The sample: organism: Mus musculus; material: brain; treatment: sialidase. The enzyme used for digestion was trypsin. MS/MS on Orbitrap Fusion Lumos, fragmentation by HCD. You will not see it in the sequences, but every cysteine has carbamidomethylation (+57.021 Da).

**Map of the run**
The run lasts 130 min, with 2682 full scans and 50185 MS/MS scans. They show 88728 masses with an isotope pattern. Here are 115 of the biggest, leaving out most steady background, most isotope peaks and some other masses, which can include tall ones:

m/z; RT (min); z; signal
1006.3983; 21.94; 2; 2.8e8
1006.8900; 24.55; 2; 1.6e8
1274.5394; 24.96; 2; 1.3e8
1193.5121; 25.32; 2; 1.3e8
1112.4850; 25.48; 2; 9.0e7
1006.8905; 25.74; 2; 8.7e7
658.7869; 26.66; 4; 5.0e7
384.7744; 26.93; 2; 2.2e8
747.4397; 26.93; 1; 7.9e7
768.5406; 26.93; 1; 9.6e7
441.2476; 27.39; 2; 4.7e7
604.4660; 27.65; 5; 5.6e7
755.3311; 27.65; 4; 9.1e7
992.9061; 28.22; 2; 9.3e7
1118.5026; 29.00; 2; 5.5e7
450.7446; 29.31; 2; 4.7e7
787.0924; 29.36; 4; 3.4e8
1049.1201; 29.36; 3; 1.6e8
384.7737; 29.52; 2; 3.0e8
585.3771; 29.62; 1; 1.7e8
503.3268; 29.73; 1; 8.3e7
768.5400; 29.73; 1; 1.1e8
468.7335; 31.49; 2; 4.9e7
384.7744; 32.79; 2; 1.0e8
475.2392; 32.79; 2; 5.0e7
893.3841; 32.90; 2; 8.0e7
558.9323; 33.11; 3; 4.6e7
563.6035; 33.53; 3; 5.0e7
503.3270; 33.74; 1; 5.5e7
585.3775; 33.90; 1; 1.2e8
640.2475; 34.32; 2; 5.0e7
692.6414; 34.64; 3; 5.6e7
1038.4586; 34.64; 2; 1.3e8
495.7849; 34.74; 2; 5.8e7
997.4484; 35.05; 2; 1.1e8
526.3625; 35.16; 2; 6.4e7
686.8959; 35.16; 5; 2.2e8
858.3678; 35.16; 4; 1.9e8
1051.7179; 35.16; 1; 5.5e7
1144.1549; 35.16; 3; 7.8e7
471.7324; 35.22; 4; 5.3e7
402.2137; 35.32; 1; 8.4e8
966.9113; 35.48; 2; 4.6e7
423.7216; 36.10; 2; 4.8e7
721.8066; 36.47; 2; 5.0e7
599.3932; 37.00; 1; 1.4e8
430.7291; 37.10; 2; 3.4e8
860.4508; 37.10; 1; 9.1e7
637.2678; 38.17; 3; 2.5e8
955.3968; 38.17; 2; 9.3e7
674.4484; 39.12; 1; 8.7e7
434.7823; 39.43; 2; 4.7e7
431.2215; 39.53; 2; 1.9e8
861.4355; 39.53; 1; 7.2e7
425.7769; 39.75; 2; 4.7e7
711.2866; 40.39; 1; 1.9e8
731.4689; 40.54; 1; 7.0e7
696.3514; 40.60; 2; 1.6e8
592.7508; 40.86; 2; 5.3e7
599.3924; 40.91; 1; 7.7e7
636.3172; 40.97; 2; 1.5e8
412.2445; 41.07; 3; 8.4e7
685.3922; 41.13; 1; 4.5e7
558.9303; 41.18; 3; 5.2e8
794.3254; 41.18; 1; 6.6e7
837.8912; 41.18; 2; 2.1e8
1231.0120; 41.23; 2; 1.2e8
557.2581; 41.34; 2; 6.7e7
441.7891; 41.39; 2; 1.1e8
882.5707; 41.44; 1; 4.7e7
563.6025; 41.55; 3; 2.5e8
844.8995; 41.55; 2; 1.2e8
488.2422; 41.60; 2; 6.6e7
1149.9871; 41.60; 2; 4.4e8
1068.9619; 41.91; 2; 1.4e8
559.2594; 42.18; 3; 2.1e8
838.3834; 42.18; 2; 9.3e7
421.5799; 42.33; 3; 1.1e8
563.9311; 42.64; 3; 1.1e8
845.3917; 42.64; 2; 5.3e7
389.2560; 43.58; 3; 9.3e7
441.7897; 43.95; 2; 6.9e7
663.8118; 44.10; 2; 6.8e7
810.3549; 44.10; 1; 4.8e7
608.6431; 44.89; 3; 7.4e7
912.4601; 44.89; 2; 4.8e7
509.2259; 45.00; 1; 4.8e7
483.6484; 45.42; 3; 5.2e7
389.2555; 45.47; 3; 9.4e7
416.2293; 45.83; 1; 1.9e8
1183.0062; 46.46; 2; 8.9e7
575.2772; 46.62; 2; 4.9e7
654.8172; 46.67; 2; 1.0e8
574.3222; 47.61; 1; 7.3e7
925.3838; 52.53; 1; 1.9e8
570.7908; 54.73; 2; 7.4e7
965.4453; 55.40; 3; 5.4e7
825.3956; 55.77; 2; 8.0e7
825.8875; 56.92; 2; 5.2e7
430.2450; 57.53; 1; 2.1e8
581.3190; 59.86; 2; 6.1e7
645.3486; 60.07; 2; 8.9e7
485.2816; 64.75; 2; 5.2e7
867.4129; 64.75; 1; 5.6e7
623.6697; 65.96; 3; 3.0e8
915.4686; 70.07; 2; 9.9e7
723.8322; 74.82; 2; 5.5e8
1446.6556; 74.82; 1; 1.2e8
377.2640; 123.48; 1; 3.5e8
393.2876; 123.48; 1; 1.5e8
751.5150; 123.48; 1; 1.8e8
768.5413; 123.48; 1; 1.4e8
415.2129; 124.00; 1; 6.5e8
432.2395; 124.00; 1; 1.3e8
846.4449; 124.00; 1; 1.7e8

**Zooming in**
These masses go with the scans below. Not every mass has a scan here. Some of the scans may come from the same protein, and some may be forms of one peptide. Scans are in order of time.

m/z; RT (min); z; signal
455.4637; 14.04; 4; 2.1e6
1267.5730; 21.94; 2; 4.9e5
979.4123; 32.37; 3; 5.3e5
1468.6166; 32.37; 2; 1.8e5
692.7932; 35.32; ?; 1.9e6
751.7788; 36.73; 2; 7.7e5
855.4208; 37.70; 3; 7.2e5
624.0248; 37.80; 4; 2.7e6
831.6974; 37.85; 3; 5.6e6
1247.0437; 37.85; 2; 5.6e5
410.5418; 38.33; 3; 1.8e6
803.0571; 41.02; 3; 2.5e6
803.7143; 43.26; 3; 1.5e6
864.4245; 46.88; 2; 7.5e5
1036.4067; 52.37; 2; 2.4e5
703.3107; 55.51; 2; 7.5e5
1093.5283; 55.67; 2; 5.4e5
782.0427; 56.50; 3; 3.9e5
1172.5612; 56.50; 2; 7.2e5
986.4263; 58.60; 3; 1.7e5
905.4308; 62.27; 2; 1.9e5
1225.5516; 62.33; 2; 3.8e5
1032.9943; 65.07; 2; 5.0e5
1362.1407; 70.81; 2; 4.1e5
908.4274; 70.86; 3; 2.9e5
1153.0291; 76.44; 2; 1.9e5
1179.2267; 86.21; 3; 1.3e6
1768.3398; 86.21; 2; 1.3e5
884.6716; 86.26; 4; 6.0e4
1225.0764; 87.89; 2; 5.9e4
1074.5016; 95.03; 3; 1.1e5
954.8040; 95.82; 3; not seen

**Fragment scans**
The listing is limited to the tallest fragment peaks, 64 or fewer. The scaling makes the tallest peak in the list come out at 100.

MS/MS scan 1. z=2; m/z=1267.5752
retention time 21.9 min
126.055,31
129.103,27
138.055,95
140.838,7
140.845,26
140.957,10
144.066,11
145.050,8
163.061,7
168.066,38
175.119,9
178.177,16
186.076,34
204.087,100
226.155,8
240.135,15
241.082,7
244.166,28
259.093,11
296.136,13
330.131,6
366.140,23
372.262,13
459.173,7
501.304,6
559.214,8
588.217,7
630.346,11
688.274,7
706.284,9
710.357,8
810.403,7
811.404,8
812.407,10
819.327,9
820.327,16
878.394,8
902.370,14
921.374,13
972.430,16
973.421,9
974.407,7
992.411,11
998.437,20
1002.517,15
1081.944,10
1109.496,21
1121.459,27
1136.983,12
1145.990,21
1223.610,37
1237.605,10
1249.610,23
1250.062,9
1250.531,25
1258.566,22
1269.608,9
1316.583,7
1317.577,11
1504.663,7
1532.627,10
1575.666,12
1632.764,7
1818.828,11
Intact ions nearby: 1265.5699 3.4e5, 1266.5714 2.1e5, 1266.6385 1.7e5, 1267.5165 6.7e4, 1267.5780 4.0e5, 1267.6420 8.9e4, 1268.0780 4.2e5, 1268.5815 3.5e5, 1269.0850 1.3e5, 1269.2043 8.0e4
Peak assignments: 244.17 (y2 +PK), 630.35 (y5 +KEE), 1632.76 (y15), 902.37 (b8), 973.42 (b9 +A), 1145.99 (b21^2), 129.10 (y1-18), 226.16 (y2-18), 1136.98 (b21-18^2), 1258.57 (p-18^2)
Possible peptides:
1. DQ(deam)ALKDDDAETGLTDGEEKEEPK, about even, 55%
From: Synaptotagmin-1 (Syt1, P46096), if the peptide is right

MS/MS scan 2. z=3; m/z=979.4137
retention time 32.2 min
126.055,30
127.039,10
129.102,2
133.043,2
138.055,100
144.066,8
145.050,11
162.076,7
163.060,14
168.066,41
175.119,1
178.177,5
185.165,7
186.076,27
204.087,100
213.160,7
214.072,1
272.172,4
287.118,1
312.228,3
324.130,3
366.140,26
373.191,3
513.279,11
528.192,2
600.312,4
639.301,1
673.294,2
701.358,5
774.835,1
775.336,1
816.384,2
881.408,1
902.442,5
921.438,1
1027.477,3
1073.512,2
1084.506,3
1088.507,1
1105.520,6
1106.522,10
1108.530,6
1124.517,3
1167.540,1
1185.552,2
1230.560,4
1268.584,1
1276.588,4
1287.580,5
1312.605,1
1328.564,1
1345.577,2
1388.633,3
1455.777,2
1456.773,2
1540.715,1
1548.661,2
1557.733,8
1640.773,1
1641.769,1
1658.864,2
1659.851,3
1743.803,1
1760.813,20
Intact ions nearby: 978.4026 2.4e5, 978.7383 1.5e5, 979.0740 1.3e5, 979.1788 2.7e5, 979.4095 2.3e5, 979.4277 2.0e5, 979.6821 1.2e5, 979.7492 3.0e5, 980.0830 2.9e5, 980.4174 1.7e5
Peak assignments: 175.12 (y1 +R), 272.17 (y2 +P), 513.28 (y5 +PGS), 600.31 (y6 +S), 701.36 (y7 +T), 816.38 (y8 +D), 1027.48 (y10 +PN), 1084.51 (y11 +G), 1185.55 (y12 +T), 1345.58 (y13 +C), 673.29 (y13^2), 213.16 (b2 +VI), 373.19 (b3 +C), 1167.54 (y12-18), 1328.56 (y13-17), 185.17 (a2), 138.06 (HexNAc fragment oxonium), 144.07 (HexNAc fragment oxonium), 168.07 (HexNAc-2H2O oxonium), 186.08 (HexNAc-H2O oxonium), 204.09 (HexNAc oxonium), 366.14 (HexHexNAc oxonium), 528.19 (Hex2HexNAc oxonium), 1557.73 (Y0), 1760.81 (Y1), 133.04 (C(cam) immonium)
Possible peptides:
1. VICTGPN(HexNAc2Hex6)DTSPGSPR, highly likely, 90%
From: Glutamate receptor ionotropic, NMDA 1 (Grin1, P35438)

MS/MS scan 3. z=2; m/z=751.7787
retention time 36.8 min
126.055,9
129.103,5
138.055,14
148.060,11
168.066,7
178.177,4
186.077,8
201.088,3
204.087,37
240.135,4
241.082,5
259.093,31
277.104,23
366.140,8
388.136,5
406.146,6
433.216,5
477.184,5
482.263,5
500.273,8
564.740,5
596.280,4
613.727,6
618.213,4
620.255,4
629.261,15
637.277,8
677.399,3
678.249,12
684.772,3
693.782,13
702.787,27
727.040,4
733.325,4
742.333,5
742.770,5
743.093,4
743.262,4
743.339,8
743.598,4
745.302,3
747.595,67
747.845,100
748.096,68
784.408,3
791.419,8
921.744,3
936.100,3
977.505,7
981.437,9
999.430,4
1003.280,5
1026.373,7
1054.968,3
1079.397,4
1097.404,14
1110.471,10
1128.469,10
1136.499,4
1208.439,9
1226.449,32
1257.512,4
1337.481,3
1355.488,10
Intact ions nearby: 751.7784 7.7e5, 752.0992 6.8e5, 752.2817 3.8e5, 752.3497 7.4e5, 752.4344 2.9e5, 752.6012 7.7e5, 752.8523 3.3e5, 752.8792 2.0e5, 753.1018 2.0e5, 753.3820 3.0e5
Peak assignments: 148.06 (y1 +E), 277.10 (y2 +E), 406.15 (y3 +E), 477.18 (y4 +A), 1003.28 (y8), 500.27 (b4), 1026.37 (b8), 1097.40 (b9 +A), 1226.45 (b10 +E), 613.73 (b10^2), 1355.49 (b11 +E), 678.25 (b11^2), 259.09 (y2-18), 388.14 (y3-18), 240.14 (b2-18), 482.26 (b4-18), 999.43 (b9-98), 1079.40 (b9-18), 1128.47 (b10-98), 1208.44 (b10-18), 564.74 (b10-98^2), 1257.51 (b11-98), 1337.48 (b11-18), 629.26 (b11-98^2), 702.79 (p-98^2), 742.77 (p-18^2), 743.26 (p-17^2)
Possible peptides:
1. EKEIS(ph)DDEAEEE, highly likely, 90%
From: Heat shock protein HSP 90-beta (Hsp90ab1, P11499)

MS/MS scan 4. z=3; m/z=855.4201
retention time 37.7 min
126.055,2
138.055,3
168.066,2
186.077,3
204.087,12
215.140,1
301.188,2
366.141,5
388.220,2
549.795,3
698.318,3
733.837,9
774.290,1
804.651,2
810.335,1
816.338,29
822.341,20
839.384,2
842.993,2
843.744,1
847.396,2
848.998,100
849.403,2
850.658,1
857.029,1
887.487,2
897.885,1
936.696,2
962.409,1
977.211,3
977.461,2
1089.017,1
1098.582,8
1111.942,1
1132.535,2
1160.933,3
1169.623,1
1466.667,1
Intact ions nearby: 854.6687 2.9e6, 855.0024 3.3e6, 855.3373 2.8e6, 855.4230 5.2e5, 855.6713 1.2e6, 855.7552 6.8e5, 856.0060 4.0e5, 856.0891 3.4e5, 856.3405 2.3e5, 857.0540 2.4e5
Peak assignments: 301.19 (y3 +PGK), 388.22 (y4 +S), 887.49 (y9), 1098.58 (y11 +PN), 549.80 (y11^2), 1169.62 (y12 +A), 698.32 (b13^2), 1466.67 (b14 +A), 733.84 (b14^2), 839.38 (b16^2 +PN), 1089.02 (b21^2), 1132.54 (b22^2 +S)
Possible peptides:
1. REHANIDAQ(deam)SGSQAPNPSTTISPGK, less likely, 20%
2. REHANIDAQSGSQ(deam)APNPSTTISPGK, less likely, 20%
3. REHAN(deam)IDAQSGSQAPNPSTTISPGK, less likely, 10%
From: NAD-dependent protein deacetylase sirtuin-2 (Sirt2, Q8VDQ8), if the peptide is right

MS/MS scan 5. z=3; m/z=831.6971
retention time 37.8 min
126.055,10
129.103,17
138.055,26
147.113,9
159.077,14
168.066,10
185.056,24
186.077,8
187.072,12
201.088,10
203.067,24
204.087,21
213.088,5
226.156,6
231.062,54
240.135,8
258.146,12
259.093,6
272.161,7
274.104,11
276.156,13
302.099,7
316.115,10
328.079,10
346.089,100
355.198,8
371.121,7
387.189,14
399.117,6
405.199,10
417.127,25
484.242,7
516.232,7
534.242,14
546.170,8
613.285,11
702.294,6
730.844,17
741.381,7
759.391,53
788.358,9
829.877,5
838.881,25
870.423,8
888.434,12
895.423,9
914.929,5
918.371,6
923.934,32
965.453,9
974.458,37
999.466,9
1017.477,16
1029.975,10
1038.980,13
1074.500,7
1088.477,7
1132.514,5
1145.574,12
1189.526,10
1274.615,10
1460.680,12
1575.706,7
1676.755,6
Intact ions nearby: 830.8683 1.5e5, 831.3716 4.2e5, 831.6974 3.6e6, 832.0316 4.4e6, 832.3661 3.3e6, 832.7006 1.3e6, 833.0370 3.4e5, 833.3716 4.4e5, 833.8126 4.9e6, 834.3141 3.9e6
Peak assignments: 147.11 (y1 +K), 276.16 (y2 +E), 405.20 (y3 +E), 534.24 (y4 +E), 759.39 (y6 +PK), 888.43 (y7 +E), 1017.48 (y8 +E), 1145.57 (y9 +K), 1274.62 (y10 +E), 1460.68 (y12 +GE), 730.84 (y12^2), 1575.71 (y13 +D), 788.36 (y13^2), 1676.76 (y14 +T), 838.88 (y14^2), 895.42 (y15^2 +L), 923.93 (y16^2 +G), 974.46 (y17^2 +T), 1038.98 (y18^2 +E), 1074.50 (y19^2 +A), 1189.53 (y21^2 +DD), 231.06 (b2 +DD), 346.09 (b3 +D), 417.13 (b4 +A), 546.17 (b5 +E), 918.37 (b9), 129.10 (y1-18), 258.15 (y2-18), 387.19 (y3-18), 516.23 (y4-18), 741.38 (y6-18), 870.42 (y7-18), 999.47 (y8-18), 829.88 (y14-18^2), 914.93 (y16-18^2), 965.45 (y17-18^2), 1029.98 (y18-18^2), 328.08 (b3-18), 399.12 (b4-18), 203.07 (a2), 159.08 (internal TG), 187.07 (internal DA), 201.09 (internal AE), 226.16 (internal PK), 259.09 (internal EE), 272.16 (internal TGL), 274.10 (internal TDG), 302.10 (internal DDA), 316.12 (internal DAE), 355.20 (internal EPK), 484.24 (internal KEEP), 613.29 (internal PKEEE)
Possible peptides:
1. DDDAETGLTDGEEKEEPKEEEK, almost certain, 99%
From: Synaptotagmin-1 (Syt1, P46096)

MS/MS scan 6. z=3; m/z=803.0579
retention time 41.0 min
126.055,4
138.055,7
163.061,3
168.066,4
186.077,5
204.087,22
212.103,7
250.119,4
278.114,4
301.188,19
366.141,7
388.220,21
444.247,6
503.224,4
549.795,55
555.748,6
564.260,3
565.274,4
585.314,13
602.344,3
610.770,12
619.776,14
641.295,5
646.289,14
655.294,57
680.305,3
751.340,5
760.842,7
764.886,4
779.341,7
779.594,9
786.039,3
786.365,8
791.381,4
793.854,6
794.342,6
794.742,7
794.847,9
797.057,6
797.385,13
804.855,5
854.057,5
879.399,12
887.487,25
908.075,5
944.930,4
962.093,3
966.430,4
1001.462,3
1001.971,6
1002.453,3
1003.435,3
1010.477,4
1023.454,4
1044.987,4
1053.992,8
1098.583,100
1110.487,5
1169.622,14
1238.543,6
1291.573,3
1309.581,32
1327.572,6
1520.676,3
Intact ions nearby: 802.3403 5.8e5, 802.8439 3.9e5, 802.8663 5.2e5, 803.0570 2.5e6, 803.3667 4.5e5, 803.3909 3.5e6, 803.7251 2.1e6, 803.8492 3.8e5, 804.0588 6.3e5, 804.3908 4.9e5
Peak assignments: 301.19 (y3 +PGK), 388.22 (y4 +S), 887.49 (y9), 444.25 (y9^2), 1098.58 (y11 +PN), 549.80 (y11^2), 1169.62 (y12 +A), 585.31 (y12^2), 764.89 (y16^2), 565.27 (b5), 680.31 (b6 +D), 751.34 (b7 +A), 879.40 (b8 +Q), 966.43 (b9 +S), 1023.45 (b10 +G), 1110.49 (b11 +S), 555.75 (b11^2), 1238.54 (b12 +Q), 619.78 (b12^2), 1309.58 (b13 +A), 655.29 (b13^2), 1520.68 (b15 +PN), 760.84 (b15^2), 1010.48 (b20^2), 1053.99 (b21^2 +S), 503.22 (b10-18^2), 610.77 (b12-18^2), 1291.57 (b13-18), 646.29 (b13-18^2), 944.93 (b19-18^2), 1001.46 (b20-18^2), 1001.97 (b20-17^2), 1044.99 (b21-18^2), 797.06 (p-18^3), 797.39 (p-17^3), 212.10 (internal PN)
Possible peptides:
1. EHANIDAQSGSQAPNPSTTISPGK, almost certain, 99%
From: NAD-dependent protein deacetylase sirtuin-2 (Sirt2, Q8VDQ8)

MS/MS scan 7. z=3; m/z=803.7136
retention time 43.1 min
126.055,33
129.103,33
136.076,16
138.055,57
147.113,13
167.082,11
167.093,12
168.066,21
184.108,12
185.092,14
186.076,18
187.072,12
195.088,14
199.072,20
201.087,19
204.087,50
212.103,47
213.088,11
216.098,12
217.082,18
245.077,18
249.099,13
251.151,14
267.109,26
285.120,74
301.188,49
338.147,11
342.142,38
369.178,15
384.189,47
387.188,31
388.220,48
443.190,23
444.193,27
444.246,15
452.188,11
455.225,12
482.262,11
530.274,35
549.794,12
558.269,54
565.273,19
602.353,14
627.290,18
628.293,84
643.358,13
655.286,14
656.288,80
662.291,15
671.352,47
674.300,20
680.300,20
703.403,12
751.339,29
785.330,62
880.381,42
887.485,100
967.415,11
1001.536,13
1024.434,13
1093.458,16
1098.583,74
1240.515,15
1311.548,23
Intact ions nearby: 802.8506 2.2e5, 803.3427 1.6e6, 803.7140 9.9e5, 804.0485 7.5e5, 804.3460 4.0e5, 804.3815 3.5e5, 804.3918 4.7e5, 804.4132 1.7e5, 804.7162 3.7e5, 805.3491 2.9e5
Against scan 6, this peptide measures about 1.97 Da heavier. The peaks in common include scan 6's b6, b7, y3, y4, y9, y9^2, y11 and y11^2. Moved by the same mass: that scan's b12 to 1240.52, b13 to 1311.55.
Peak assignments: 147.11 (y1 +K), 301.19 (y3 +PG), 388.22 (y4 +S), 602.35 (y6 +TI), 703.40 (y7 +T), 887.49 (y9 +PS), 444.25 (y9^2), 1001.54 (y10 +N), 1098.58 (y11 +P), 549.79 (y11^2), 267.11 (b2 +EH), 338.15 (b3 +A), 452.19 (b4 +N), 565.27 (b5 +I), 680.30 (b6 +D), 751.34 (b7 +A), 880.38 (b8 +Q(deam)), 967.42 (b9 +S), 1024.43 (b10 +G), 1240.52 (b12 +SQ(deam)), 1311.55 (b13 +A), 129.10 (y1-18), 249.10 (b2-18), 662.29 (b6-18), 1093.46 (b11-18), 387.19 (internal PSTT)
Possible peptides:
1. EHANIDAQ(deam)SGSQ(deam)APNPSTTISPGK, almost certain, 99%
From: NAD-dependent protein deacetylase sirtuin-2 (Sirt2, Q8VDQ8)

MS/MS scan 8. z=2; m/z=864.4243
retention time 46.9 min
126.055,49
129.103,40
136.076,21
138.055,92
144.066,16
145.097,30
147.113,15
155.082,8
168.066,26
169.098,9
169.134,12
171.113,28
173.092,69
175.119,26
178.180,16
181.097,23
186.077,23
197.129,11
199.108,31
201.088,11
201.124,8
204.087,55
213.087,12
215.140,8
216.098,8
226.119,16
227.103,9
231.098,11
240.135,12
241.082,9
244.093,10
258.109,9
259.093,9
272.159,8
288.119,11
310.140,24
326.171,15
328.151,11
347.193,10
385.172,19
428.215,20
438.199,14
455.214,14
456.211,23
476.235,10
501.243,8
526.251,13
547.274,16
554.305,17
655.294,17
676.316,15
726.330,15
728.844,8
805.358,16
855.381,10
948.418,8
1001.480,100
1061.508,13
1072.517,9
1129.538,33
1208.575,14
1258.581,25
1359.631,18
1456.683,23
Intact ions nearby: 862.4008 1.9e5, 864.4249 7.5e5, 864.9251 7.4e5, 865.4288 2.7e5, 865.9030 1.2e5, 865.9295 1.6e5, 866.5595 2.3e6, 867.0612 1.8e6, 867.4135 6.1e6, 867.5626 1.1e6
Peak assignments: 147.11 (y1 +K), 347.19 (y3 +AE), 476.24 (y4 +E), 547.27 (y5 +A), 676.32 (y6 +E), 805.36 (y7 +E), 1001.48 (y9 +PV), 501.24 (y9^2), 1072.52 (y10 +A), 1129.54 (y11 +G), 1258.58 (y12 +E), 1359.63 (y13 +T), 1456.68 (y14 +P), 728.84 (y14^2), 173.09 (b2 +TA), 272.16 (b3 +V), 129.10 (y1-18), 155.08 (b2-18), 145.10 (a2), 226.12 (internal GAP), 258.11 (internal EGA), 288.12 (internal TEG), 310.14 (internal PTE-18), 326.17 (internal PVE), 328.15 (internal PTE), 385.17 (internal PTEG), 455.21 (internal PVEE), 456.21 (internal PTEGA), 526.25 (internal PVEEA), 655.29 (internal PVEEAE)
Possible peptides:
1. TAVPTEGAPVEEAEAEK, almost certain, 99%
From: Amphiphysin (Amph, Q7TQF7)

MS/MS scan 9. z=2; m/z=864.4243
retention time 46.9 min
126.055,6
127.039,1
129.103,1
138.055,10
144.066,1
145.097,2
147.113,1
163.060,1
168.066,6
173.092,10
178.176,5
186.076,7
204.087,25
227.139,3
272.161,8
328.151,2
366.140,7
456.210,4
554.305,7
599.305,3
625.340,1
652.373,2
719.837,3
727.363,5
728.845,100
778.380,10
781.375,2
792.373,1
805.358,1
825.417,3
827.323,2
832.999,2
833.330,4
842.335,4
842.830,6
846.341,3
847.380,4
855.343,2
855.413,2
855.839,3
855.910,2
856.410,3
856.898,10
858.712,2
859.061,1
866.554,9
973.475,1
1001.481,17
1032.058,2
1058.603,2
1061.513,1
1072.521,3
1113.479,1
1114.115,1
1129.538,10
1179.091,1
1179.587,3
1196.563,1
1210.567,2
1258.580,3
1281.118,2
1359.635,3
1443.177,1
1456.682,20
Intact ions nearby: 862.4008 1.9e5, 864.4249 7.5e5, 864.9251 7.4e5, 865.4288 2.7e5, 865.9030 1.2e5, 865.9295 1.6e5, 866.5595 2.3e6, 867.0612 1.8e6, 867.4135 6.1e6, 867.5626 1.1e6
Same precursor as scan 8 and at about the same time. Shared peaks include that scan's y7, y9, y10, y11, y12, y13, y14 and y14^2.
Peak assignments: 147.11 (y1 +K), 805.36 (y7), 1001.48 (y9 +PV), 1072.52 (y10 +A), 1129.54 (y11 +G), 1258.58 (y12 +E), 1359.64 (y13 +T), 1456.68 (y14 +P), 728.85 (y14^2), 778.38 (y15^2 +V), 173.09 (b2 +TA), 272.16 (b3 +V), 599.31 (b6 +PTE), 727.36 (b8 +GA), 129.10 (y1-18), 719.84 (y14-18^2), 145.10 (a2), 855.41 (p-18^2), 855.91 (p-17^2), 328.15 (internal PTE), 456.21 (internal PTEGA), 856.41 (p-17^2 13C)
Possible peptides:
1. TAVPTEGAPVEEAEAEK, almost certain, 99%
From: Amphiphysin (Amph, Q7TQF7)

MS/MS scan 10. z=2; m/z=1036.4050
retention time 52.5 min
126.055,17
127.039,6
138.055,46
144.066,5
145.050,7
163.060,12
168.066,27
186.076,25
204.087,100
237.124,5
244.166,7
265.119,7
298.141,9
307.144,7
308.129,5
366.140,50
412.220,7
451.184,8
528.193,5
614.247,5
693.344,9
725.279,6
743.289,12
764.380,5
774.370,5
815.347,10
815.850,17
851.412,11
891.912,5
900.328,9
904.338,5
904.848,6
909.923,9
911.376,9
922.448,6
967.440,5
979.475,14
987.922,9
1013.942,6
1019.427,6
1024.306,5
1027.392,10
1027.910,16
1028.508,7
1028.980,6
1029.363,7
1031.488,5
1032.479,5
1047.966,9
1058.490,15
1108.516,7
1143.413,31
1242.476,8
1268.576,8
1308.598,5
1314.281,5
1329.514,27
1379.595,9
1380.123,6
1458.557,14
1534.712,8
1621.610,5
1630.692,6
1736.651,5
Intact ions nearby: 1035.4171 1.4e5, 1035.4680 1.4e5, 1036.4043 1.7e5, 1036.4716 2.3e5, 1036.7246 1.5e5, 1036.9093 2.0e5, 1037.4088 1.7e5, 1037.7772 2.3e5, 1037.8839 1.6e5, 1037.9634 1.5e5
Peak assignments: none
Possible peptides: not identified

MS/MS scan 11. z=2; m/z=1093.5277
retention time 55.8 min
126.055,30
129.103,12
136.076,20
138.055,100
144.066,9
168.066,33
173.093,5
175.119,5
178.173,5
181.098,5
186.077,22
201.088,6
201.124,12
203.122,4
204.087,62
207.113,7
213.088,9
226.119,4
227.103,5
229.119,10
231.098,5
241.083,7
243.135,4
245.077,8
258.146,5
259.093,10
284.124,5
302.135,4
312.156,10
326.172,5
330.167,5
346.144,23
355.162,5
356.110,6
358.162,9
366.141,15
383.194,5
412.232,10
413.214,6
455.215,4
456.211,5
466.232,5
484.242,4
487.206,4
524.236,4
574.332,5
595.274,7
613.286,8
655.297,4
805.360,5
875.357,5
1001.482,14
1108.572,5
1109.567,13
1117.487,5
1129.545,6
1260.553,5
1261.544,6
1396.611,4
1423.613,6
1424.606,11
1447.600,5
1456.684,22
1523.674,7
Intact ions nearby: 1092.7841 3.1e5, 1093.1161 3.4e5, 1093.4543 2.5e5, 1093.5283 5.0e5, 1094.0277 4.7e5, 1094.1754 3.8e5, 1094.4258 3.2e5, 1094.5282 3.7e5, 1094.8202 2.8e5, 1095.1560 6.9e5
Relative to scan 8, the neutral mass is about 458.21 Da heavier. The peaks in common include scan 8's y7, y9, y11 and y14.
Peak assignments: 805.36 (y7), 1001.48 (y9 +PV), 1129.55 (y11 +GA), 1456.68 (y14 +PTE), 231.10 (b2 +ET), 330.17 (b3 +V), 129.10 (y1-18), 258.15 (y2-18), 213.09 (b2-18), 312.16 (b3-18), 613.29 (b6-18)
Possible peptides:
1. ETVETAVPTEGAPVEEAEAEK, highly likely, 90%
From: Amphiphysin (Amph, Q7TQF7)

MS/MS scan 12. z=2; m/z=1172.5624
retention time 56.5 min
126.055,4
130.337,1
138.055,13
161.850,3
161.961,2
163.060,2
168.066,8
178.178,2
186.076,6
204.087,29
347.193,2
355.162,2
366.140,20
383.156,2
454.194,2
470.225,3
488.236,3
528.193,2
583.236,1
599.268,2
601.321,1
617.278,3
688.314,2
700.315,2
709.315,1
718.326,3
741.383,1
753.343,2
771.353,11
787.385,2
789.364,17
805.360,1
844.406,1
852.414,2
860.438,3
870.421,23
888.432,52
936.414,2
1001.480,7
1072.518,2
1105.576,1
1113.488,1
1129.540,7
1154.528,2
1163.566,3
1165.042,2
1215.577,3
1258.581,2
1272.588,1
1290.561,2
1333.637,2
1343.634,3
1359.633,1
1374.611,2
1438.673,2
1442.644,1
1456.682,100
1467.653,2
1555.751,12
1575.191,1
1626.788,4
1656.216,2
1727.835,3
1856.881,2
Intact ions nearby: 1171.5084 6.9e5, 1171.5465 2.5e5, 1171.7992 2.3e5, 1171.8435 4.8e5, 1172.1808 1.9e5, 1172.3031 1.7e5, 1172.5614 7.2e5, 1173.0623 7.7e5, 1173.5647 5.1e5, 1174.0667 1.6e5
Relative to scan 11, the neutral mass is about 158.07 Da heavier. Recurring here: scan 11's y7, y9, y11 and y14. Moved by the same mass: that scan's b3 to 488.24 (b5 here).
Peak assignments: 347.19 (y3 +AEK), 805.36 (y7), 1001.48 (y9 +PV), 1072.52 (y10 +A), 1129.54 (y11 +G), 1258.58 (y12 +E), 1359.63 (y13 +T), 1456.68 (y14 +P), 1555.75 (y15 +V), 1626.79 (y16 +A), 1727.84 (y17 +T), 1856.88 (y18 +E), 488.24 (b5), 617.28 (b6 +E), 718.33 (b7 +T), 789.36 (b8 +A), 888.43 (b9 +V), 1215.58 (b12 +PTE), 1272.59 (b13 +G), 1343.63 (b14 +A), 1438.67 (y14-18), 470.23 (b5-18), 599.27 (b6-18), 700.32 (b7-18), 771.35 (b8-18), 870.42 (b9-18), 860.44 (a9), 355.16 (internal EGAP)
Possible peptides:
1. TGETVETAVPTEGAPVEEAEAEK, almost certain, 99%
From: Amphiphysin (Amph, Q7TQF7)

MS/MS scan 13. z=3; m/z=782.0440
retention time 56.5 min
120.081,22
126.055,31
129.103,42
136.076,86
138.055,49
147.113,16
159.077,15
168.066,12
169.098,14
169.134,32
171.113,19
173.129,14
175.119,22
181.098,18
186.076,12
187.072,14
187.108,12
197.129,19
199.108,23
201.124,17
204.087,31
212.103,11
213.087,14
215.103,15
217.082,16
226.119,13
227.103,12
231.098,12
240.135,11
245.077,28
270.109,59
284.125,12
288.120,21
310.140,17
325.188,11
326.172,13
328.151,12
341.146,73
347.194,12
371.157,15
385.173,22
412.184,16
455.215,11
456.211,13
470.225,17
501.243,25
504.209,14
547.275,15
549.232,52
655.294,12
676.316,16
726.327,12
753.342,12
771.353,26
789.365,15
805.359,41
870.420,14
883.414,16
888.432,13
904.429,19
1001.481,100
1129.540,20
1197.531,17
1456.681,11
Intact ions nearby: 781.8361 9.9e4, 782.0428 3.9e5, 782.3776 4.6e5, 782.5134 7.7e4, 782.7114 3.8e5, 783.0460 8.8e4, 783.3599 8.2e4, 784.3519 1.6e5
The same neutral mass as scan 12, in a different charge state and at about the same time. Recurring here: that scan's b8, b9, y3, y7, y9, y11 and y14.
Peak assignments: 147.11 (y1 +K), 347.19 (y3 +AE), 547.28 (y5 +AE), 676.32 (y6 +E), 805.36 (y7 +E), 904.43 (y8 +V), 1001.48 (y9 +P), 501.24 (y9^2), 1129.54 (y11 +GA), 1456.68 (y14 +PTE), 159.08 (b2 +TG), 288.12 (b3 +E), 789.37 (b8), 888.43 (b9 +V), 129.10 (y1-18), 270.11 (b3-18), 371.16 (b4-18), 470.23 (b5-18), 771.35 (b8-18), 870.42 (b9-18), 226.12 (internal GAP), 310.14 (internal PTE-18), 325.19 (internal GAPV), 326.17 (internal PVE), 328.15 (internal PTE), 385.17 (internal PTEG), 455.22 (internal PVEE), 456.21 (internal PTEGA), 655.29 (internal PVEEAE)
Possible peptides:
1. TGETVETAVPTEGAPVEEAEAEK, almost certain, 99%
From: Amphiphysin (Amph, Q7TQF7)

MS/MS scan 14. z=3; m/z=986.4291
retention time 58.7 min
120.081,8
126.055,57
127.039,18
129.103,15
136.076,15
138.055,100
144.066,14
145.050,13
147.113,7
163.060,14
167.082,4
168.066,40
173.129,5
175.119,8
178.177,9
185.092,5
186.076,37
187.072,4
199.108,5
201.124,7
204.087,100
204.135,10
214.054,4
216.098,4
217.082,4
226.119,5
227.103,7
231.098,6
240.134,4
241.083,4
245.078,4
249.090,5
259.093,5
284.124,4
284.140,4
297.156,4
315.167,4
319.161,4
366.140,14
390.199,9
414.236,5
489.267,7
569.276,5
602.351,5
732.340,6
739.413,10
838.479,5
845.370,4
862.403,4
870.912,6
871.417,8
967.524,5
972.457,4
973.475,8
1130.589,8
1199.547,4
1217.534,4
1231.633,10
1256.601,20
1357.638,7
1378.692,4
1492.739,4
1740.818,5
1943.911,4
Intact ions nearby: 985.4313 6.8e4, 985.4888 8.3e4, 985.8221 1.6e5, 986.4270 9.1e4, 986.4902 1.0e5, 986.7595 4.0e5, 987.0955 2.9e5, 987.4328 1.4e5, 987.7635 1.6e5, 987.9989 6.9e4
Peak assignments: 147.11 (y1 +K), 204.14 (y2 +G), 319.16 (y3 +D), 390.20 (y4 +A), 489.27 (y5 +V), 602.35 (y6 +L), 739.41 (y7 +H), 838.48 (y8 +V), 967.52 (y9 +E), 1130.59 (y10 +Y), 1231.63 (y11 +T), 1378.69 (y12 +F), 1492.74 (y13 +N), 249.09 (b2 +TM(ox)), 129.10 (y1-18), 185.09 (b2-64), 138.06 (HexNAc fragment oxonium), 144.07 (HexNAc fragment oxonium), 168.07 (HexNAc-2H2O oxonium), 186.08 (HexNAc-H2O oxonium), 204.09 (HexNAc oxonium), 366.14 (HexHexNAc oxonium), 870.91 (Y0^2), 972.46 (Y1^2), 1740.82 (Y0), 1943.91 (Y1), 187.07 (internal AD), 120.08 (F immonium), 136.08 (Y immonium), 871.42 (Y0^2 13C)
Possible peptides:
1. TM(ox)NFTYEVHLVADGK plus an N-glycan near 1216 Da; its composition is open, highly likely, 90%
From: Glutamate receptor ionotropic, NMDA 1 (Grin1, P35438)

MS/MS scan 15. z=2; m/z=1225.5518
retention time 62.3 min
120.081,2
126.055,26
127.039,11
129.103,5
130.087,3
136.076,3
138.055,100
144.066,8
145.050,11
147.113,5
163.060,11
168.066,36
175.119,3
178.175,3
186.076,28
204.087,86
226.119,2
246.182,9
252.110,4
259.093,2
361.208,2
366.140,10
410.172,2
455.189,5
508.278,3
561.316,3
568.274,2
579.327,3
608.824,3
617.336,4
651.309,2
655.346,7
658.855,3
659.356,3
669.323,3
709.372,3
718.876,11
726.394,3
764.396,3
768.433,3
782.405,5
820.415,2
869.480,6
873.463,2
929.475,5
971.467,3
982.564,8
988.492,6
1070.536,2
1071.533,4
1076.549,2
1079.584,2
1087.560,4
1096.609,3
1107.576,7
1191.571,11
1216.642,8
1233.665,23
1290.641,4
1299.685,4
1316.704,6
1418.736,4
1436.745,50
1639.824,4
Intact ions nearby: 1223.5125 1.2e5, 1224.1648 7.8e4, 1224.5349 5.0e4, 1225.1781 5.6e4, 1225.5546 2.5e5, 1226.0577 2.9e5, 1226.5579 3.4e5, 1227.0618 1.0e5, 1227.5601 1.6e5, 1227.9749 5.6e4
Peak assignments: 147.11 (y1 +K), 246.18 (y2 +V), 361.21 (y3 +D), 508.28 (y4 +F), 655.35 (y5 +F), 768.43 (y6 +I), 869.48 (y7 +T), 982.56 (y8 +L), 1096.61 (y9 +N), 252.11 (b2 +HN), 579.33 (b5 +LTI), 726.39 (b6 +F), 873.46 (b7 +F), 988.49 (b8 +D), 1087.56 (b9 +V), 129.10 (y1-18), 130.09 (y1-17), 1079.58 (y9-17), 561.32 (b5-18), 709.37 (b6-17), 971.47 (b8-17), 1070.54 (b9-17), 138.06 (HexNAc fragment oxonium), 144.07 (HexNAc fragment oxonium), 168.07 (HexNAc-2H2O oxonium), 186.08 (HexNAc-H2O oxonium), 204.09 (HexNAc oxonium), 366.14 (HexHexNAc oxonium), 617.34 (Y0^2), 718.88 (Y1^2), 820.42 (Y2^2), 1233.67 (Y0), 1436.75 (Y1), 1639.82 (Y2), 410.17 (internal FFD), 120.08 (F immonium)
Possible peptides:
1. HN(HexNAc2Hex5)LTIFFDVK, highly likely, 90%
From: Glycerophosphodiester phosphodiesterase 1 (Gde1, Q9JL56)

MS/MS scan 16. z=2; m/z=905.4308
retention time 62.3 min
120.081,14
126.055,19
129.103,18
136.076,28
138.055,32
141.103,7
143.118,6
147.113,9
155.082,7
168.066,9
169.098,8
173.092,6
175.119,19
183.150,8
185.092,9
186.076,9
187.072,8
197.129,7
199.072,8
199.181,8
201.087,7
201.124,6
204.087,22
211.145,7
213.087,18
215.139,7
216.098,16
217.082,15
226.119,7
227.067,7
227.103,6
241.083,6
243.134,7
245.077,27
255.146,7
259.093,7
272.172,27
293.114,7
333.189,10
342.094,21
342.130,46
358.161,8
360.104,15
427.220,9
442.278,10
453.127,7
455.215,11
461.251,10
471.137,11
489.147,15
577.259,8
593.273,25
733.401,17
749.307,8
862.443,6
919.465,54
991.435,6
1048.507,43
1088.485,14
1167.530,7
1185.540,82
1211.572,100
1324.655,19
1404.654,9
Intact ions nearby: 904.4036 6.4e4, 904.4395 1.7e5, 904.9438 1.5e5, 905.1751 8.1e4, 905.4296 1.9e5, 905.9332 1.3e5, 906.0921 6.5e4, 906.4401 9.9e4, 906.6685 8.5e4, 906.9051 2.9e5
Peak assignments: 175.12 (y1 +R), 333.19 (y3 +AS), 577.26 (y5 +ED), 749.31 (y7 +GD), 991.44 (y9 +LE), 1088.49 (y10 +P), 1185.54 (y11 +P), 593.27 (y11^2), 1167.53 (y11-18), 143.12 (a2)
Possible peptides:
1. AVPDEIPPLEGDEDASR, highly likely, 90%
From: Heat shock protein HSP 90-beta (Hsp90ab1, P11499) (or a close relative)

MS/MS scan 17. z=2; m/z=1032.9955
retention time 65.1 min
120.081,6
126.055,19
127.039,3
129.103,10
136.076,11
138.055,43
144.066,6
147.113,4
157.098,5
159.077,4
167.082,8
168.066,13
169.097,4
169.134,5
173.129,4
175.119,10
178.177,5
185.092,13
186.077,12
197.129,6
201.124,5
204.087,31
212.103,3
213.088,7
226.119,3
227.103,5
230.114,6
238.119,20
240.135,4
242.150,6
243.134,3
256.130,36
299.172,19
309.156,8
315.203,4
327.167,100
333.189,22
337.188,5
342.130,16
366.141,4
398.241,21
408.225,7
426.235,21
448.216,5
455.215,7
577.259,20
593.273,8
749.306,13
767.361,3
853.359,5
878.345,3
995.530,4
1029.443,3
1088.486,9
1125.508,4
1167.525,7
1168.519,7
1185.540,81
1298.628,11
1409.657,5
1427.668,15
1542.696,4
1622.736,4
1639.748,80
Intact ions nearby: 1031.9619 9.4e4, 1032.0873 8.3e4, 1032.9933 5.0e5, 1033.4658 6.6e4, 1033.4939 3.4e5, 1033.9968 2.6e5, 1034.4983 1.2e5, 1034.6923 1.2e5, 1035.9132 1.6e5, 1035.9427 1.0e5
Relative to scan 16, the neutral mass is about 255.13 Da heavier. Shared peaks include scan 16's y1, y3, y5, y7, y10, y11 and y11^2.
Peak assignments: 175.12 (y1 +R), 333.19 (y3 +AS), 448.22 (y4 +D), 577.26 (y5 +E), 749.31 (y7 +GD), 878.35 (y8 +E), 1088.49 (y10 +PL), 1185.54 (y11 +P), 593.27 (y11^2), 1298.63 (y12 +I), 1427.67 (y13 +E), 1542.70 (y14 +D), 1639.75 (y15 +P), 185.09 (b2 +PS), 256.13 (b3 +A), 327.17 (b4 +A), 426.24 (b5 +V), 767.36 (b8 +PDE), 1167.53 (y11-18), 1168.52 (y11-17), 1409.66 (y13-18), 1622.74 (y15-17), 167.08 (b2-18), 238.12 (b3-18), 309.16 (b4-18), 408.23 (b5-18), 157.10 (a2), 299.17 (a4), 398.24 (a5), 159.08 (internal SA), 169.13 (internal VP-28), 197.13 (internal VP), 212.10 (internal SAA-18), 213.09 (internal PD), 230.11 (internal SAA), 242.15 (internal AAV), 243.13 (internal EI), 342.13 (internal PDE), 455.22 (internal PDEI)
Possible peptides:
1. PSAAVPDEIPPLEGDEDASR, almost certain, 99%
From: Heat shock protein HSP 90-beta (Hsp90ab1, P11499)

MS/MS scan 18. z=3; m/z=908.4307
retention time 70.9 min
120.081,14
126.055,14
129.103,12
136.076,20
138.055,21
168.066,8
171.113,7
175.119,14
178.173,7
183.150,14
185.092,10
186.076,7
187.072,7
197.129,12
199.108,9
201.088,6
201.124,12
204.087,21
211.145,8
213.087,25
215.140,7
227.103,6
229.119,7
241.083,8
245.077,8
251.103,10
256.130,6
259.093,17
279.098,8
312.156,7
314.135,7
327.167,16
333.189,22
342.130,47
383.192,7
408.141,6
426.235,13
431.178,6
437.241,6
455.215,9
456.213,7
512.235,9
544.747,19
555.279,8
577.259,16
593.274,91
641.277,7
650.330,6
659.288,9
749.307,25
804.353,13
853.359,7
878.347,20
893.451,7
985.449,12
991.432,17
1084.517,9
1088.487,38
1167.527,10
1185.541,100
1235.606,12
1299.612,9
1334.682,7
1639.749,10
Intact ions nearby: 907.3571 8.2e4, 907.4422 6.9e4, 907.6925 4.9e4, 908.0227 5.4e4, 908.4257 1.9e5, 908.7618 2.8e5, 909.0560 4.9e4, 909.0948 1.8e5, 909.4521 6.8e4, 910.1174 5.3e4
Relative to scan 17, the neutral mass is about 658.29 Da heavier. Recurring here: scan 17's y3, y5, y7, y8, y10, y11, y11^2 and y15. Moved by the same mass: scan 17's b4 to 985.45 (b10 here), b5 to 1084.52 (b11 here).
Peak assignments: 175.12 (y1 +R), 333.19 (y3 +AS), 577.26 (y5 +ED), 749.31 (y7 +GD), 878.35 (y8 +E), 991.43 (y9 +L), 1088.49 (y10 +P), 544.75 (y10^2), 1185.54 (y11 +P), 593.27 (y11^2), 1639.75 (y15), 229.12 (b2 +EV), 659.29 (b6), 985.45 (b10), 1084.52 (b11 +V), 1167.53 (y11-18), 312.16 (b3-18), 383.19 (b4-18), 512.24 (b5-18), 641.28 (b6-18), 201.12 (a2), 171.11 (internal AV), 183.15 (internal IP-28), 185.09 (internal PS), 187.07 (internal EG), 197.13 (internal VP), 199.11 (internal EP-28), 201.09 (internal AE), 211.15 (internal IP), 213.09 (internal PD), 227.10 (internal EP), 241.08 (internal EE-18), 245.08 (internal DE), 256.13 (internal PSA), 259.09 (internal EE), 314.14 (internal EPS), 327.17 (internal PSAA), 342.13 (internal PDE), 426.24 (internal PSAAV), 431.18 (internal TAEE), 437.24 (internal EIPP), 455.22 (internal PDEI)
Possible peptides:
1. EVTAEEPSAAVPDEIPPLEGDEDASR, highly likely, 90%
From: Heat shock protein HSP 90-beta (Hsp90ab1, P11499)

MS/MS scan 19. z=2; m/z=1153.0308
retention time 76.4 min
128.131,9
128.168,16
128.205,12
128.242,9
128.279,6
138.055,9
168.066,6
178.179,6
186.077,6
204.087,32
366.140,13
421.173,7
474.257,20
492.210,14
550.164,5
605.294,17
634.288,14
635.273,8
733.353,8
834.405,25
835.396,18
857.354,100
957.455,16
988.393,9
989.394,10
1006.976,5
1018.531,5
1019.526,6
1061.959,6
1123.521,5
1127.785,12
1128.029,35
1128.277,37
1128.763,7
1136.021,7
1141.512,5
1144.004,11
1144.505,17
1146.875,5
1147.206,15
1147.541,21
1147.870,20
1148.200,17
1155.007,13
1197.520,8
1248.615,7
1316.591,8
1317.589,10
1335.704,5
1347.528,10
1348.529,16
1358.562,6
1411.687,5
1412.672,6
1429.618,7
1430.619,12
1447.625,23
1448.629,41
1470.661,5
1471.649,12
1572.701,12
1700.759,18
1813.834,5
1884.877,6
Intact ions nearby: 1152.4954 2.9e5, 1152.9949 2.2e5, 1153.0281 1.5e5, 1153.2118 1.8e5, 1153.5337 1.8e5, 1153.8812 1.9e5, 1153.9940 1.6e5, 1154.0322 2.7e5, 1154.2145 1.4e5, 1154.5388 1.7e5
Peak assignments: none
Possible peptides: unknown

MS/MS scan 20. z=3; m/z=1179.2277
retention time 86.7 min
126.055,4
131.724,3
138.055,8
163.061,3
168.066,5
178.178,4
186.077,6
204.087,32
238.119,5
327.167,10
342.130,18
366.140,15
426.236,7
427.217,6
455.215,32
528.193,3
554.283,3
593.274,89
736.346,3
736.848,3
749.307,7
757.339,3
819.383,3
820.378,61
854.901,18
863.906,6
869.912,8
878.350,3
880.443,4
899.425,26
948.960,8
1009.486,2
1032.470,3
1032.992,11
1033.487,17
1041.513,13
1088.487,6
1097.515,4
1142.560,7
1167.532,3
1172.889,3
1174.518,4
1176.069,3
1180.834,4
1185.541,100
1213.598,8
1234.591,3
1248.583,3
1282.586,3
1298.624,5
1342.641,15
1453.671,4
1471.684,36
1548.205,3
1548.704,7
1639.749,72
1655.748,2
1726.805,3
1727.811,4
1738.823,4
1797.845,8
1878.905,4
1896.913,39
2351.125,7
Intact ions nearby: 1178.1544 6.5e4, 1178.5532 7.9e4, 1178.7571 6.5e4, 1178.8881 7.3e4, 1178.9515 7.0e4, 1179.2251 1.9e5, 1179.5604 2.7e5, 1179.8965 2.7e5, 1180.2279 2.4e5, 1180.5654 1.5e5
Against scan 18, the neutral mass is about 812.39 Da heavier. The peaks in common include that scan's y7, y8, y10, y11, y11^2 and y15. Shifted by that mass: that scan's b2 to 1041.51 (b10 here), b6 to 1471.68 (b14 here), b10 to 1797.85 (b18 here), b11 to 1896.91 (b19 here).
Peak assignments: 749.31 (y7), 878.35 (y8 +E), 1088.49 (y10 +PL), 1185.54 (y11 +P), 593.27 (y11^2), 1298.62 (y12 +I), 1639.75 (y15 +PDE), 820.38 (y15^2), 1738.82 (y16 +V), 869.91 (y16^2), 1032.99 (y20^2), 1097.52 (y21^2 +E), 1041.51 (b10), 1142.56 (b11 +T), 1213.60 (b12 +A), 1342.64 (b13 +E), 1471.68 (b14 +E), 1726.81 (b17 +PSA), 1797.85 (b18 +A), 1896.91 (b19 +V), 2351.13 (b23), 1167.53 (y11-18), 1453.67 (b14-18), 1878.91 (b19-18), 327.17 (internal PSAA), 342.13 (internal PDE), 426.24 (internal PSAAV), 455.22 (internal PDEI), 1033.49 (y20^2 13C), 1727.81 (b17 13C)
Possible peptides:
1. LGLGIDEDEVTAEEPSAAVPDEIPPLEGDEDASR, highly likely, 90%
From: Heat shock protein HSP 90-beta (Hsp90ab1, P11499)

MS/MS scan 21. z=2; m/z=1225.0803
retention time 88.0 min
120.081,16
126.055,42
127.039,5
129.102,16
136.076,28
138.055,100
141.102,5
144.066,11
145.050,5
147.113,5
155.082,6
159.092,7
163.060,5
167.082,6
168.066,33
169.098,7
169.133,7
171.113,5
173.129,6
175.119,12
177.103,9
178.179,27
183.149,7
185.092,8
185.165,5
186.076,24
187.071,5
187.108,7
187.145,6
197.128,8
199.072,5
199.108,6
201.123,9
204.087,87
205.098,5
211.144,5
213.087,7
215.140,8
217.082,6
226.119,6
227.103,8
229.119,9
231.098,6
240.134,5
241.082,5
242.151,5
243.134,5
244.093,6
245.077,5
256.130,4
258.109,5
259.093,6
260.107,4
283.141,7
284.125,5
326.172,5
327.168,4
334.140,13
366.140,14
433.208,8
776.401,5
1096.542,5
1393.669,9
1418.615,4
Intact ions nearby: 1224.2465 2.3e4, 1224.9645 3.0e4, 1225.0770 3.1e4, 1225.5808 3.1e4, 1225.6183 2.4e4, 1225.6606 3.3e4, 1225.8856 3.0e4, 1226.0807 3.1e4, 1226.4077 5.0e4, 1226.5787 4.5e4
Peak assignments: 147.11 (y1 +K), 776.40 (y6), 1393.67 (y11), 205.10 (b2 +GF), 334.14 (b3 +E), 433.21 (b4 +V), 129.10 (y1-18), 177.10 (a2), 120.08 (F immonium), 136.08 (Y immonium)
Possible peptides:
1. GFEVVYMTEPIDEYCVQ(deam)QLK, less likely, 30%
2. GFEVVYMTEPIDEYCVQQ(deam)LK, less likely, 20%
From: Heat shock protein HSP 90-beta (Hsp90ab1, P11499) (or a close relative), if the peptide is right

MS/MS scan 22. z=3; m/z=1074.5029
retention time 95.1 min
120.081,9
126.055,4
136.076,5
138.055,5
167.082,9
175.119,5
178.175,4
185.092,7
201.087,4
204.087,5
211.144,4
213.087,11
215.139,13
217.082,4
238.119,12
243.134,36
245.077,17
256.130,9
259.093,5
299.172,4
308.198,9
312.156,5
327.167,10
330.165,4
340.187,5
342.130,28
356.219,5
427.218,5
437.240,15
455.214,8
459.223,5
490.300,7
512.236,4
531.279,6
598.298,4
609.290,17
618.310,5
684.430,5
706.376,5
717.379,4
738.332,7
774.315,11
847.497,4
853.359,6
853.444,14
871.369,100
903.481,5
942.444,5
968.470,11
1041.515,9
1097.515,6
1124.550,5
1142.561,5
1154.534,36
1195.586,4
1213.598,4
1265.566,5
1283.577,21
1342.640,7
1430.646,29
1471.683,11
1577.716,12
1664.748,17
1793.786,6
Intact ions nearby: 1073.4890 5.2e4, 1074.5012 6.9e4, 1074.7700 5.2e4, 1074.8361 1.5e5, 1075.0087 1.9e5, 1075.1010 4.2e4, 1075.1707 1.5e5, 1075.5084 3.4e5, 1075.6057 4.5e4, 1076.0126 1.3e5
Relative to scan 20, the neutral mass is about 314.17 Da lighter. The peaks in common include that scan's b10, b11, b12, b13 and b14. Moved by the same mass: scan 20's y10 to 774.32 (y7 here), y11 to 871.37 (y8 here).
Peak assignments: 774.32 (y7), 871.37 (y8 +P), 942.44 (b9), 1041.52 (b10 +V), 1142.56 (b11 +T), 1213.60 (b12 +A), 1342.64 (b13 +E), 1471.68 (b14 +E), 245.08 (y2-18), 853.36 (y8-18), 1124.55 (b11-18), 1195.59 (b12-18), 238.12 (internal PSA-18), 256.13 (internal PSA), 308.20 (internal IPP), 312.16 (internal VPD), 327.17 (internal PSAA), 330.17 (internal EVT), 340.19 (internal EIP), 342.13 (internal PDE), 437.24 (internal EIPP), 455.21 (internal PDEI), 512.24 (internal PLEGD), 609.29 (internal PPLEGD)
Possible peptides:
1. LGLGIDEDEVTAEEPSAAVPDEIPPLEGDED, highly likely, 90%
From: Heat shock protein HSP 90-beta (Hsp90ab1, P11499)

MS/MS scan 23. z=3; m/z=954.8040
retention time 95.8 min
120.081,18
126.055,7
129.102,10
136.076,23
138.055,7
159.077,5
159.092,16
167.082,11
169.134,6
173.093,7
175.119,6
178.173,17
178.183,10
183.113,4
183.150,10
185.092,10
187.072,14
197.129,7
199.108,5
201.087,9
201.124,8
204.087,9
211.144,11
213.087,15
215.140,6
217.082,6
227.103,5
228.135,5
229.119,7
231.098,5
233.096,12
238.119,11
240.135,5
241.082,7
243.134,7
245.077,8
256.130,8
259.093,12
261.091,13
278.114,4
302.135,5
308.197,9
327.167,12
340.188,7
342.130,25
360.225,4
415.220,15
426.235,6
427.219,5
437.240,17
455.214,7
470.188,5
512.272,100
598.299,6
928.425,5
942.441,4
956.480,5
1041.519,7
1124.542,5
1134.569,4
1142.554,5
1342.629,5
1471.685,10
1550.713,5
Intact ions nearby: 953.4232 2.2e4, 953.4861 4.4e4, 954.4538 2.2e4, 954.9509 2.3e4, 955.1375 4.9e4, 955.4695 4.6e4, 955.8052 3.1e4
Relative to scan 22, this peptide measures about 359.10 Da lighter. Recurring here: scan 22's b9, b10, b11, b13 and b14. Shifted by that mass: that scan's y7 to 415.22 (y4 here), y8 to 512.27 (y5 here).
Peak assignments: 415.22 (y4), 512.27 (y5 +P), 942.44 (b9), 1041.52 (b10 +V), 1142.55 (b11 +T), 1342.63 (b13 +AE), 1471.69 (b14 +E), 187.07 (y2-18), 1124.54 (b11-18), 1550.71 (b15-18), 228.14 (internal GLG), 238.12 (internal PSA-18), 256.13 (internal PSA), 302.14 (internal TAE), 308.20 (internal IPP), 327.17 (internal PSAA), 340.19 (internal EIP), 342.13 (internal PDE), 426.24 (internal PSAAV), 437.24 (internal EIPP), 455.21 (internal PDEI)
Possible peptides:
1. LGLGIDEDEVTAEEPSAAVPDEIPPLEG, highly likely, 90%
From: Heat shock protein HSP 90-beta (Hsp90ab1, P11499)

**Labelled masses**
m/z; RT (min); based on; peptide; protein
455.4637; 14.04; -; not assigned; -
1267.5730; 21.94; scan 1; DQ(deam)ALKDDDAETGLTDGEEKEEPK (uncertain); Syt1, if the peptide is right
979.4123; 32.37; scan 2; VICTGPN(HexNAc2Hex6)DTSPGSPR; Grin1
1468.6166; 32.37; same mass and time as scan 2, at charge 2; VICTGPN(HexNAc2Hex6)DTSPGSPR; Grin1
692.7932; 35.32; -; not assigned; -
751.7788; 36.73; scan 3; EKEIS(ph)DDEAEEE; Hsp90ab1
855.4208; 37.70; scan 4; REHANIDAQ(deam)SGSQAPNPSTTISPGK (only a guess); Sirt2, if the peptide is right
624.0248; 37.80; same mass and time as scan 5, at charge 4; DDDAETGLTDGEEKEEPKEEEK; Syt1
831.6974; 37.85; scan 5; DDDAETGLTDGEEKEEPKEEEK; Syt1
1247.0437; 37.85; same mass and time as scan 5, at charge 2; DDDAETGLTDGEEKEEPKEEEK; Syt1
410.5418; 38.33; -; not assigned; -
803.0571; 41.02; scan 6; EHANIDAQSGSQAPNPSTTISPGK; Sirt2
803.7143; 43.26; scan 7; EHANIDAQ(deam)SGSQ(deam)APNPSTTISPGK; Sirt2
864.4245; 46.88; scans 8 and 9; TAVPTEGAPVEEAEAEK; Amph
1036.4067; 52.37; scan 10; not assigned; -
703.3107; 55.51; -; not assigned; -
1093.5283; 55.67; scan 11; ETVETAVPTEGAPVEEAEAEK; Amph
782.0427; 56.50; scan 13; TGETVETAVPTEGAPVEEAEAEK; Amph
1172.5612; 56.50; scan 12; TGETVETAVPTEGAPVEEAEAEK; Amph
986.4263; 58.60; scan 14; TM(ox)NFTYEVHLVADGK plus an N-glycan near 1216 Da; its composition is open; Grin1
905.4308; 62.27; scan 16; AVPDEIPPLEGDEDASR; Hsp90ab1 (or a close relative)
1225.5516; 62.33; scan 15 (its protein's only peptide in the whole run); HN(HexNAc2Hex5)LTIFFDVK; Gde1 (rests on one peptide)
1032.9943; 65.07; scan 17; PSAAVPDEIPPLEGDEDASR; Hsp90ab1
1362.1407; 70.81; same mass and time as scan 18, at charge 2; EVTAEEPSAAVPDEIPPLEGDEDASR; Hsp90ab1
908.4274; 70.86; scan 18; EVTAEEPSAAVPDEIPPLEGDEDASR; Hsp90ab1
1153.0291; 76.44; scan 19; not assigned; -
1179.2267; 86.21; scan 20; LGLGIDEDEVTAEEPSAAVPDEIPPLEGDEDASR; Hsp90ab1
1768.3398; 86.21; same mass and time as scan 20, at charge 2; LGLGIDEDEVTAEEPSAAVPDEIPPLEGDEDASR; Hsp90ab1
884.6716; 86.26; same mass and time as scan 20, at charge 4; LGLGIDEDEVTAEEPSAAVPDEIPPLEGDEDASR; Hsp90ab1
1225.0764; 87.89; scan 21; GFEVVYMTEPIDEYCVQ(deam)QLK (only a guess); Hsp90ab1 (or a close relative), if the peptide is right
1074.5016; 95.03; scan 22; LGLGIDEDEVTAEEPSAAVPDEIPPLEGDED; Hsp90ab1
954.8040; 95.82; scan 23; LGLGIDEDEVTAEEPSAAVPDEIPPLEG; Hsp90ab1

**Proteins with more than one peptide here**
- Scans 2 and 14: 2 peptides of Glutamate receptor ionotropic, NMDA 1 (Grin1, P35438). These scans cover residues 434-448 and 469-483 of its 938 residues.
- Scans 3, 16, 17, 18, 20, 22 and 23: 7 peptides of Heat shock protein HSP 90-beta (Hsp90ab1, P11499). These scans cover residues 222-233 and 686-719 of its 724 residues. 1 of the peptides could also come from a close relative. Scan 21 may belong here too.
- Scans 8, 9, 11, 12 and 13: 3 peptides of Amphiphysin (Amph, Q7TQF7). These scans cover residues 468-490 of its 686 residues.